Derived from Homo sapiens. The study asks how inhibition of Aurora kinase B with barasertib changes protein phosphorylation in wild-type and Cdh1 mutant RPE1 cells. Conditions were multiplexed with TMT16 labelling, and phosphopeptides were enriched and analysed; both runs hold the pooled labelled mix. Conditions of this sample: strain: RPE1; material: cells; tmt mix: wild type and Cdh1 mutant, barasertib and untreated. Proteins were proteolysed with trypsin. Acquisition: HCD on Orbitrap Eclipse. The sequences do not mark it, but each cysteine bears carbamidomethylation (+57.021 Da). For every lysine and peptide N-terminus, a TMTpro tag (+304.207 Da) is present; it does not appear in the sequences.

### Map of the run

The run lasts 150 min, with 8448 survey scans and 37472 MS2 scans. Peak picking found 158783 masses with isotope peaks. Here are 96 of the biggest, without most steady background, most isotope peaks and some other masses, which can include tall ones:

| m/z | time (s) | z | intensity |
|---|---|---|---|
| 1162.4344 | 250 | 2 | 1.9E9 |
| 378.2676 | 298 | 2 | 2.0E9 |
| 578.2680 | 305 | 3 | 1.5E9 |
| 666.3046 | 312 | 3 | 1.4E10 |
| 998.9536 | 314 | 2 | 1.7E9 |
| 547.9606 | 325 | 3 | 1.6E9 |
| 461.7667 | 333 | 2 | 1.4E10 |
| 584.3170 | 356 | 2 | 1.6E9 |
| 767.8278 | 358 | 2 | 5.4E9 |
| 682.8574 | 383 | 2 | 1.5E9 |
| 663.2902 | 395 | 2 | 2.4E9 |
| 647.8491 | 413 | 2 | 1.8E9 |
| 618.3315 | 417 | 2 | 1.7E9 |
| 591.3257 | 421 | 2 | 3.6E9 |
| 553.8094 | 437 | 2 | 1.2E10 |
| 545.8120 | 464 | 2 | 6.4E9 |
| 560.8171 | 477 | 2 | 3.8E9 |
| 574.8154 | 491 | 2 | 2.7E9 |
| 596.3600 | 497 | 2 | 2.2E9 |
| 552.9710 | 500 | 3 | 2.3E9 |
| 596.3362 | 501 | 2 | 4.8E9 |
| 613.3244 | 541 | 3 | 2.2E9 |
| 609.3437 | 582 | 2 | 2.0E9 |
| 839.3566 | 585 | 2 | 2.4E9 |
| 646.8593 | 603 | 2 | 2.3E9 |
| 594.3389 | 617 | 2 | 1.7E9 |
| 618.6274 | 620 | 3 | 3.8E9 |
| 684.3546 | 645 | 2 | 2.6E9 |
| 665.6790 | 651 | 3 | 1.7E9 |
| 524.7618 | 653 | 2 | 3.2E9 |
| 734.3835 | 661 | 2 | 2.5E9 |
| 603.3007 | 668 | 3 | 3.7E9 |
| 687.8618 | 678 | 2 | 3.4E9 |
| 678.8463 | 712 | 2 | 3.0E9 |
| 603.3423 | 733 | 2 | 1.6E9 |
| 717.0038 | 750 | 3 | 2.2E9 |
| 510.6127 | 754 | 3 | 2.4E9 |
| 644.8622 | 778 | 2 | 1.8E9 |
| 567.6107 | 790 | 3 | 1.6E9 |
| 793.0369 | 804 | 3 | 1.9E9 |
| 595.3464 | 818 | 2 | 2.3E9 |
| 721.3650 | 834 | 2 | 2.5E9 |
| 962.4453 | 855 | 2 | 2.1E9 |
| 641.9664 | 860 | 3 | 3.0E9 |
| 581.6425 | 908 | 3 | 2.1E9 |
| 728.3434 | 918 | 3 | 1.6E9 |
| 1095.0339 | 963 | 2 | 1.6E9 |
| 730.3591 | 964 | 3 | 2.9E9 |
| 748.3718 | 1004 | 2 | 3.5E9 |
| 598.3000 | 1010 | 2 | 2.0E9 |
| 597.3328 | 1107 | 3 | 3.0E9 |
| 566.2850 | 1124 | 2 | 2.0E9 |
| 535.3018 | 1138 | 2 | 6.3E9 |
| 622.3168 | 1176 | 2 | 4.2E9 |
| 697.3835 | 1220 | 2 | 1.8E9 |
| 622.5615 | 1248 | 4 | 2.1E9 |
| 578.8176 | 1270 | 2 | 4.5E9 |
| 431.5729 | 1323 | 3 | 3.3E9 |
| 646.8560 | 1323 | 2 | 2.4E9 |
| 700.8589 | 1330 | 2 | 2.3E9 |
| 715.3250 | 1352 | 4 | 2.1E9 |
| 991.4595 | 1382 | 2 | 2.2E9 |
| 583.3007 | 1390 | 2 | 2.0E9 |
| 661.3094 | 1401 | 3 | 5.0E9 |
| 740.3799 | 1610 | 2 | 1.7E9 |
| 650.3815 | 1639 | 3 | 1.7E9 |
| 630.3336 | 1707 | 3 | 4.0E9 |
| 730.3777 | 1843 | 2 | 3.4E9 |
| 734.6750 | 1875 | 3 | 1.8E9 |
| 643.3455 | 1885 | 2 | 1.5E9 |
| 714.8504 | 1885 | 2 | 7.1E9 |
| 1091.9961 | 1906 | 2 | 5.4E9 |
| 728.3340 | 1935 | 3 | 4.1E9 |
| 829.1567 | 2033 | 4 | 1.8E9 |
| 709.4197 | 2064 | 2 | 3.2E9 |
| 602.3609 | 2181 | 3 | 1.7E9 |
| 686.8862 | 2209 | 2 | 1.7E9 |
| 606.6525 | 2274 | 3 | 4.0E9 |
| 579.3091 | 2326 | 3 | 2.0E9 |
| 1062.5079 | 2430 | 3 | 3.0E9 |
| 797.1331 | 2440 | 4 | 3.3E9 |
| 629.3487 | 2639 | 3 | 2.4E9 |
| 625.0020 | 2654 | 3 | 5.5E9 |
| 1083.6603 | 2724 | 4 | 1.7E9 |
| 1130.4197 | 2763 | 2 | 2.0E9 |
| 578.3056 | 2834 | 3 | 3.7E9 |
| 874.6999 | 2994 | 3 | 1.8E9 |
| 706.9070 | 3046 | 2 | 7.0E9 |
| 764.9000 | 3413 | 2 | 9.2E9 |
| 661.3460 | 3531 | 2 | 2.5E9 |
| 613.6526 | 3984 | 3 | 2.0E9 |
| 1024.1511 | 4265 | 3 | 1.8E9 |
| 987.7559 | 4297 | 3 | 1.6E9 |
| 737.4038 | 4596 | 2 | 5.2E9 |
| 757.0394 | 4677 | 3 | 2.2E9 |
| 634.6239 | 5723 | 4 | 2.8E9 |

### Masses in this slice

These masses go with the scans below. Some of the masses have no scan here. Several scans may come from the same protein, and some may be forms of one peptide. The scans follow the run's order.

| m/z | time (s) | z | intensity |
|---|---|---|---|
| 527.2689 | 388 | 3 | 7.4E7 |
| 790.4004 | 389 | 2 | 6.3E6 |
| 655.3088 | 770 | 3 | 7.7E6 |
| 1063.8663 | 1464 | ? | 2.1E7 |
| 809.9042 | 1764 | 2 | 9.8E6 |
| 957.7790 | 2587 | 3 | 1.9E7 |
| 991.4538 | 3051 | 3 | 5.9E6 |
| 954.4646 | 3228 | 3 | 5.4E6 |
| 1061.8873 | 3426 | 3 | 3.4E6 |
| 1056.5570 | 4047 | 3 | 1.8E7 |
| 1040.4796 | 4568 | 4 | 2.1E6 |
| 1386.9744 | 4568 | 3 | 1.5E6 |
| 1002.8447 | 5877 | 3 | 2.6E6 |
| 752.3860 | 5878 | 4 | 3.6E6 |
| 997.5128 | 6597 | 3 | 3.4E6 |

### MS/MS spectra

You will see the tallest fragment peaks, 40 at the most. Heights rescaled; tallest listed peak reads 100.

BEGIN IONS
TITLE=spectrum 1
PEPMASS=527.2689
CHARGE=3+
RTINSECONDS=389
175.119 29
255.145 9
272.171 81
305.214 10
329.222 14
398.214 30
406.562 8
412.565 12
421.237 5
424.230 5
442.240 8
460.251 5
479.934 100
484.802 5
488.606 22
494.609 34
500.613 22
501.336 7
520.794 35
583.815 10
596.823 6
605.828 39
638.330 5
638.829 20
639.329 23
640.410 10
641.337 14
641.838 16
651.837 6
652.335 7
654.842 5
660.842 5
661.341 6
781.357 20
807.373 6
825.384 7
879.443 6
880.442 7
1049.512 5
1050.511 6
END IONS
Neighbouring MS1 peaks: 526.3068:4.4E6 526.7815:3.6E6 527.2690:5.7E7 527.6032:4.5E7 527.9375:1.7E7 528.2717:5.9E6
Top hit: PVRPGGGDTS(ph)PR
Certainty: 85%
Next best: none in contention
What each peak is:
ion	m/z
y1	175.119
y2-NH3	255.145
y2	272.171
tag ion	305.214
b3²⁺	329.222
y4-H3PO4	442.240
precursor-H3PO4³⁺	494.609
b2	501.336
b8²⁺	520.794
b10-H3PO4²⁺	605.828
b3-NH3	640.410
y9-H3PO4	825.384

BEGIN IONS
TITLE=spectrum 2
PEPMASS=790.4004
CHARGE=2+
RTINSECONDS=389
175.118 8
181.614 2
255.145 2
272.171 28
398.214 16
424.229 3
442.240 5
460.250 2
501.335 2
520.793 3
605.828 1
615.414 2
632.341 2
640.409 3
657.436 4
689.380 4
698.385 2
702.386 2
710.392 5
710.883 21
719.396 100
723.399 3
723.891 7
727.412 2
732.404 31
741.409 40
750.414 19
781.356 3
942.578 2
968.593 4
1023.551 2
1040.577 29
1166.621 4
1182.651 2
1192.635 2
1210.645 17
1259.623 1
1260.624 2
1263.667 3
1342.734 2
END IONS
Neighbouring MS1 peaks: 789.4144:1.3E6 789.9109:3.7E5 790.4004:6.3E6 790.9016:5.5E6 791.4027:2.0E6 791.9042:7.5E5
The same neutral mass as scan 1, at another charge and at about the same time. The peaks in common include scan 1's b2, b8²⁺, y1 and y2.
Top hit: PVRPGGGDTS(ph)PR
Certainty: 90%
Next best: none in contention
What each peak is:
ion	m/z
y1	175.118
y2-NH3	255.145
y2	272.171
y4-H3PO4	442.240
b2	501.335
b8²⁺	520.793
b10-H3PO4²⁺	605.828
b3-NH3	640.409
b3	657.436
precursor-H3PO4²⁺	741.409
b8-NH3	1023.551
b8	1040.577
b10-H3PO4	1210.645

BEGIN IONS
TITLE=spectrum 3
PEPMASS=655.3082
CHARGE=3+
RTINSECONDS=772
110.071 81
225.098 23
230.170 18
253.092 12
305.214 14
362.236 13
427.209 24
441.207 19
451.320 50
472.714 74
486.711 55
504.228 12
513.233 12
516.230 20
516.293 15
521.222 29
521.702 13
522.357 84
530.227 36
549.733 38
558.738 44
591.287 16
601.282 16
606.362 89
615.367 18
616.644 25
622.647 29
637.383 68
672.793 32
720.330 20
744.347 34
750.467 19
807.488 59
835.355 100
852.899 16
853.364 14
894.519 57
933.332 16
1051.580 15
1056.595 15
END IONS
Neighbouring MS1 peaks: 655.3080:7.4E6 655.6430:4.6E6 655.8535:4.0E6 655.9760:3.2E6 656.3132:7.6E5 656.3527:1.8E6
Top hit: GCS(ph)EDHSGLDAK
Certainty: 99%
Next best: none in contention
What each peak is:
ion	m/z
imm H	110.071
internal HS	225.098
internal DH	253.092
tag ion	305.214
b1	362.236
y1	451.320
b6-H3PO4²⁺	486.711
y7²⁺	516.293
y2	522.357
b7-H3PO4²⁺	530.227
b8-H3PO4²⁺	558.738
b3-H3PO4	591.287
precursor-H3PO4³⁺	622.647
y3	637.383
b10-H3PO4²⁺	672.793
b4-H3PO4	720.330
y4	750.467
y5	807.488
b5-H3PO4	835.355
y6	894.519
b5	933.332

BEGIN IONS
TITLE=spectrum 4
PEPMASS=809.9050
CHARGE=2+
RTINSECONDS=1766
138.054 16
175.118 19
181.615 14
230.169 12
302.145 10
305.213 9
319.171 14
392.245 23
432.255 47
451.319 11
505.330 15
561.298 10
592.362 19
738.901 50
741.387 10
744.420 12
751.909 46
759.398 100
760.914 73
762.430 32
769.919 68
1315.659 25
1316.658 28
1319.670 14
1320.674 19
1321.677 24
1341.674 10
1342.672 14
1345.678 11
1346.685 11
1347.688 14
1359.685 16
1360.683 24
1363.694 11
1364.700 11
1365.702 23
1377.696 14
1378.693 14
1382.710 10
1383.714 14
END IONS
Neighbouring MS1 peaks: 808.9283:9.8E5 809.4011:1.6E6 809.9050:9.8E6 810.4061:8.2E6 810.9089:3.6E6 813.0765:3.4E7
Top hit: SLSTS(ph)PTELGSR
Certainty: 80%
Next best: SLST(ph)SPTELGSR [10%]
What each peak is (first sequence):
ion	m/z
y1	175.118
y3-NH3	302.145
tag ion	305.213
y3	319.171
b1	392.245
y4	432.255
b2	505.330
y5	561.298
b3	592.362
y7-H2O	741.387
y7	759.398
precursor-H3PO4²⁺	760.914
b5-H3PO4	762.430

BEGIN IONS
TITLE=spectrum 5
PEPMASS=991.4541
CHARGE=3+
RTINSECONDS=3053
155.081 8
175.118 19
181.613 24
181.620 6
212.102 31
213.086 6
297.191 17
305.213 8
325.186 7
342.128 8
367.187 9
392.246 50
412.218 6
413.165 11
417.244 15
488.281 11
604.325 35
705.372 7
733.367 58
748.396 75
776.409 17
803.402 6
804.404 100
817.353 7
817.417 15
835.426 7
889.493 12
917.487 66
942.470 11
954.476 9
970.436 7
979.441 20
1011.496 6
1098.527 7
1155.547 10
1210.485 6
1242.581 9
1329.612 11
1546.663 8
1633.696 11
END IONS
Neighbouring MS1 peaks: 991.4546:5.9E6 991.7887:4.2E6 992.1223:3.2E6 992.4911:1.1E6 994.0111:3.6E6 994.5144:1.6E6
Top hit: SPDEALPGGLSGCSSGSGHS(ph)PYALER
Certainty: 99%
Next best: none in contention
What each peak is:
ion	m/z
internal PG	155.081
y1	175.118
internal PGG	212.102
internal PD	213.086
tag ion	305.213
internal LPGG	325.186
internal PDE	342.128
b1	392.246
internal PGGLS	412.218
internal PDEA	413.165
y3	417.244
y4	488.281
b3	604.325
a4	705.372
b4	733.367
y6	748.396
a5	776.409
b5	804.404
y16-H3PO4²⁺	817.353
y7-H3PO4	817.417
a6	889.493
b6	917.487
y8-H3PO4	954.476
y20-H3PO4²⁺	979.441
y9-H3PO4	1011.496
y10-H3PO4	1098.527
y11-H3PO4	1155.547
y12-H3PO4	1242.581
y13-H3PO4	1329.612
y15-H3PO4	1546.663
y16-H3PO4	1633.696

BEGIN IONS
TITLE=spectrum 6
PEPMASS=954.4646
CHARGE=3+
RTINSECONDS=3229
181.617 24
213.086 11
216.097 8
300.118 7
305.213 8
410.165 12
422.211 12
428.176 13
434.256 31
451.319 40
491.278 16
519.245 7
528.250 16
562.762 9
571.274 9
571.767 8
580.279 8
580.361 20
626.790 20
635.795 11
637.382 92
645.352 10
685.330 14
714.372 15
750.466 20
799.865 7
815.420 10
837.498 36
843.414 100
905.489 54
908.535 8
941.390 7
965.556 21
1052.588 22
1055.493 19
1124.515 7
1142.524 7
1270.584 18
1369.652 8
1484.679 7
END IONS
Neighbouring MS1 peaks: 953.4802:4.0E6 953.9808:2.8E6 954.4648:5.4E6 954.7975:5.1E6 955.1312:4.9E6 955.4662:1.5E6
Top hit: EGPGS(ph)EPDSQVDGGLSGASLGEK
Certainty: 99%
Next best: none in contention
What each peak is:
ion	m/z
internal PD	213.086
internal SQ	216.097
internal PDS	300.118
tag ion	305.213
internal PDSQ	428.176
b1	434.256
y1	451.319
b2	491.278
y2	580.361
y3	637.382
b4	645.352
b5-H3PO4	714.372
y4	750.466
y5	837.498
b6-H3PO4	843.414
y6	908.535
b6	941.390
y7	965.556
y8	1052.588
b8-H3PO4	1055.493
b9-H3PO4	1142.524
b10-H3PO4	1270.584
b11-H3PO4	1369.652
b12-H3PO4	1484.679

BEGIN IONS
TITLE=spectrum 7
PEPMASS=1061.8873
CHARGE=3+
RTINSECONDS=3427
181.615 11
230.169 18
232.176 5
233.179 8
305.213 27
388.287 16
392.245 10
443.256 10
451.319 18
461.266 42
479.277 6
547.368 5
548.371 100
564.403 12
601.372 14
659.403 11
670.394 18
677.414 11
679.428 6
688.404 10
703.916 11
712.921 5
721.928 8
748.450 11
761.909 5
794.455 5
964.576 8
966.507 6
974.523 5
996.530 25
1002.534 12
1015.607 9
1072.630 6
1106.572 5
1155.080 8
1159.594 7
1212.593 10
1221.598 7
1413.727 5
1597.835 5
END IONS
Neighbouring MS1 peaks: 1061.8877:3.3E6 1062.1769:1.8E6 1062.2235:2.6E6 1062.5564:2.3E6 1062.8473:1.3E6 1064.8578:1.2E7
Top hit: SSPYGT(ph)LKPEEM(ox)SGPGLAEPK
Certainty: 50%
Next best: SS(ph)PYGTLKPEEM(ox)SGPGLAEPK [35%]
What each peak is (first sequence):
ion	m/z
tag ion	305.213
b1	392.245
y1	451.319
b2-H2O	461.266
b2	479.277
y2	548.371
y3-H2O	659.403
y3	677.414
b8-H3PO4²⁺	712.921
y4	748.450
b8²⁺	761.909
y7	1015.607
y8	1072.630
y13-CH4SO	1597.835

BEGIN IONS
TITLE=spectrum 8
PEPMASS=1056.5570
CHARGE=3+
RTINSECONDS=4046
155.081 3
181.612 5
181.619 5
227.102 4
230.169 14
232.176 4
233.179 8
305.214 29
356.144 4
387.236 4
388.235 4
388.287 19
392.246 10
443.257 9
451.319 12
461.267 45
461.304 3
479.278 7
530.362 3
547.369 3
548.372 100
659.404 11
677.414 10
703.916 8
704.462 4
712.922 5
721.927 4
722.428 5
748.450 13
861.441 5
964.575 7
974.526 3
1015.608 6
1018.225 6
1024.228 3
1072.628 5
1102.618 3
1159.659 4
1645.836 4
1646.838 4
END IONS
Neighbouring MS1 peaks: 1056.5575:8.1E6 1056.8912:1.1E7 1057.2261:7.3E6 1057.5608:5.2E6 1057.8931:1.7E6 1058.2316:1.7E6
Top hit: SSPYGT(ph)LKPEEMSGPGLAEPK
Certainty: 70%
Next best: SS(ph)PYGTLKPEEMSGPGLAEPK [25%]
What each peak is (first sequence):
ion	m/z
internal GP	155.081
internal PE	227.102
tag ion	305.214
internal PEE	356.144
b1	392.246
y1	451.319
b2-H2O	461.267
b2	479.278
y2-H2O	530.362
y2	548.372
y3-H2O	659.404
y3	677.414
b8-H3PO4²⁺	712.922
y4	748.450
y7	1015.608
y8	1072.628
y9	1159.659
y13	1645.836
y13 M+1	1646.838

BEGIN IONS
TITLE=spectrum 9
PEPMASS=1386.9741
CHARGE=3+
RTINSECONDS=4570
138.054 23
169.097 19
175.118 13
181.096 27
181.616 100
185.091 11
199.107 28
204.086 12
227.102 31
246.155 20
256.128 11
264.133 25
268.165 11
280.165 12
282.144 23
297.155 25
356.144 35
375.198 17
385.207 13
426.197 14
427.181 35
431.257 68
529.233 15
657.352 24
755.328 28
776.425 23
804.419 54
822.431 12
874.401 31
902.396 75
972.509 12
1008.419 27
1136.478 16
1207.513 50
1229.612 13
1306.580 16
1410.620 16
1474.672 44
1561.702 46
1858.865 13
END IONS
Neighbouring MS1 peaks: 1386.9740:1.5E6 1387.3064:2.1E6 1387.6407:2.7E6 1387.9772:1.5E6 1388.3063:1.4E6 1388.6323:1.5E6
Top hit: GS(ph)PEFPAQETPTTFPEEAPTVSPAVAQSNSSEEEAR
Certainty: 90%
Next best: none in contention
What each peak is:
ion	m/z
internal PA	169.097
y1	175.118
internal TP-H2O	181.096
internal SP	185.091
internal TP	199.107
internal PE	227.102
y2	246.155
internal SPA	256.128
internal PAV	268.165
internal PAQ	297.155
internal PEE	356.144
y3	375.198
internal PTVS	385.207
internal PAQE	426.197
internal PEEA	427.181
b2-H3PO4	431.257
b2	529.233
b4-H3PO4	657.352
b4	755.328
b5-H3PO4	804.419
a5	874.401
b5	902.396
b7-H3PO4	972.509
y9	1008.419
y10	1136.478
y11	1207.513
b9-H3PO4	1229.612
y12	1306.580
b10-H2O	1410.620
y14	1474.672
y15	1561.702
y18	1858.865

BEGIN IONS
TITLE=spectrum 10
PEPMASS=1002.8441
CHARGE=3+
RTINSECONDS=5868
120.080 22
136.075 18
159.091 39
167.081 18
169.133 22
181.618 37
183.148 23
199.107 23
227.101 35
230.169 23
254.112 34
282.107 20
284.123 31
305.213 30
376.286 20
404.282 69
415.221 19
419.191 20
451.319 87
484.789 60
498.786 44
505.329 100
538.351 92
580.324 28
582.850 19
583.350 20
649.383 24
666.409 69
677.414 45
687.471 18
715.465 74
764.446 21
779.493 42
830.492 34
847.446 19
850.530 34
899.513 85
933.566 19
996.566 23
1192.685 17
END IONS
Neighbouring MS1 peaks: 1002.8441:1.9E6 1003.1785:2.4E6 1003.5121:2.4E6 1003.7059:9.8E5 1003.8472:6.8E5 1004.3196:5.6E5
Top hit: VTPIDS(ph)PPVWSPEGYM(ox)ALQSK
Certainty: 99%
Next best: none in contention
What each peak is:
ion	m/z
imm Y	136.075
imm W	159.091
internal TP	199.107
internal PE	227.101
internal PEG	284.123
tag ion	305.213
a1	376.286
b1	404.282
y1	451.319
b2	505.329
y2	538.351
y3-NH3	649.383
y3	666.409
a4	687.471
b4	715.465
y4	779.493
b5	830.492
y5	850.530
b6-H3PO4	899.513
y6-CH4SO	933.566
b7-H3PO4	996.566
b9-H3PO4	1192.685

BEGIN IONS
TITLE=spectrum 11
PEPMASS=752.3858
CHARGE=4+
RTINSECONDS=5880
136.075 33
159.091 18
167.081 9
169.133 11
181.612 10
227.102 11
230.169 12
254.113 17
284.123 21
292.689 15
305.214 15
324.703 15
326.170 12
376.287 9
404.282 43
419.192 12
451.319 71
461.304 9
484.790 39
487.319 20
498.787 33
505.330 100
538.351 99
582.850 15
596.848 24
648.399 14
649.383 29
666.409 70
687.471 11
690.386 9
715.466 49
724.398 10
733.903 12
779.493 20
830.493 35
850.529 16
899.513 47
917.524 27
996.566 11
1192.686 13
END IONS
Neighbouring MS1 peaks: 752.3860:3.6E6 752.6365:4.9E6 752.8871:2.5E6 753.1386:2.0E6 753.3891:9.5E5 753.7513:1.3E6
The same neutral mass as scan 10, at another charge and at about the same time. Recurring here: scan 10's b2, b4, b5, y1, y2, y3, y4 and y5.
Top hit: VTPIDS(ph)PPVWSPEGYM(ox)ALQSK
Certainty: 95%
Next best: VTPIDSPPVWS(ph)PEGYM(ox)ALQSK [5%]
What each peak is (first sequence):
ion	m/z
imm Y	136.075
imm W	159.091
internal PE	227.102
internal PEG	284.123
tag ion	305.214
y3-H2O²⁺	324.703
internal PID	326.170
a1	376.287
b1	404.282
y1	451.319
b2-H2O	487.319
b2	505.330
y2	538.351
y3-H2O	648.399
y3-NH3	649.383
y3	666.409
a4	687.471
b4	715.466
y4	779.493
b5	830.493
y5	850.529
b6-H3PO4	899.513
b7-H3PO4	996.566
b9-H3PO4	1192.686

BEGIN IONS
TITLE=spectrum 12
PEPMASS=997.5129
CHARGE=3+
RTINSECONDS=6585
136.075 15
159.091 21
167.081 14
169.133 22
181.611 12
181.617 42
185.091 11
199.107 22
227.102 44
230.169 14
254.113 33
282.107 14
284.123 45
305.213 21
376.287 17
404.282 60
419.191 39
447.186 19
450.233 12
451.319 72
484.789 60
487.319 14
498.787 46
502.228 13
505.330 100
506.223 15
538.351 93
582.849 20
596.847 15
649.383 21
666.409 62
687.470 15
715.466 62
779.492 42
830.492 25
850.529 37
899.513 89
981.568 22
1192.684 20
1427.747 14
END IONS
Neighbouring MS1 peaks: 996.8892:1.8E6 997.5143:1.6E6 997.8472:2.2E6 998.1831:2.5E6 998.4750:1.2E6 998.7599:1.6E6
Against scan 10, the neutral mass is about 15.99 Da lighter. Recurring here: that scan's b2, b4, b5, y1, y2, y3, y4 and y5.
Top hit: VTPIDS(ph)PPVWSPEGYMALQSK
Certainty: 99%
Next best: none in contention
What each peak is:
ion	m/z
imm Y	136.075
imm W	159.091
internal SP-H2O	167.081
internal SP	185.091
internal TP	199.107
internal PE	227.102
internal PEG	284.123
tag ion	305.213
a1	376.287
b1	404.282
internal PEGY	447.186
y1	451.319
b2-H2O	487.319
b2	505.330
y2	538.351
y3-NH3	649.383
y3	666.409
a4	687.470
b4	715.466
y4	779.492
b5	830.492
y5	850.529
b6-H3PO4	899.513
y6	981.568
b9-H3PO4	1192.684
y10	1427.747

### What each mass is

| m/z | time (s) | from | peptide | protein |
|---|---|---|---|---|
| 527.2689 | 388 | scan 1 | PVRPGGGDTS(ph)PR | PRRC2B |
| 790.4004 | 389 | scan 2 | PVRPGGGDTS(ph)PR | PRRC2B |
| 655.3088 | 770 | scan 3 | GCS(ph)EDHSGLDAK | PRRC2B |
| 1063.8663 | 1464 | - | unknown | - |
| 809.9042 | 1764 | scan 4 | SLSTS(ph)PTELGSR (site uncertain) | PRRC2B |
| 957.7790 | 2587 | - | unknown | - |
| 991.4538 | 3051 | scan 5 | SPDEALPGGLSGCSSGSGHS(ph)PYALER | PRRC2B |
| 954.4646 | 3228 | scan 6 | EGPGS(ph)EPDSQVDGGLSGASLGEK | PRRC2B |
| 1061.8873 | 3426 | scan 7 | SSPYGT(ph)LKPEEM(ox)SGPGLAEPK (site uncertain) | PRRC2B |
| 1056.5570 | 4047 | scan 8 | SSPYGT(ph)LKPEEMSGPGLAEPK (site uncertain) | PRRC2B |
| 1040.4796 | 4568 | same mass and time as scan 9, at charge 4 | GS(ph)PEFPAQETPTTFPEEAPTVSPAVAQSNSSEEEAR | PRRC2B |
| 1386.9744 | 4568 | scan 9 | GS(ph)PEFPAQETPTTFPEEAPTVSPAVAQSNSSEEEAR | PRRC2B |
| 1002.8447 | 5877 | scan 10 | VTPIDS(ph)PPVWSPEGYM(ox)ALQSK | PRRC2B |
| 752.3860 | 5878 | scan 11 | VTPIDS(ph)PPVWSPEGYM(ox)ALQSK (site uncertain) | PRRC2B |
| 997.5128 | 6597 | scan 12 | VTPIDS(ph)PPVWSPEGYMALQSK | PRRC2B |

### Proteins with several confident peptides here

- Scans 1, 2, 3, 4, 5, 6, 7, 8, 9, 10, 11 and 12: 8 peptides of Protein PRRC2B (PRRC2B, Q5JSZ5). These scans cover residues 222-233, 574-609, 735-755, 1183-1194, 1391-1413, 1444-1455, 1470-1495 and 1690-1710 of its 2229 residues.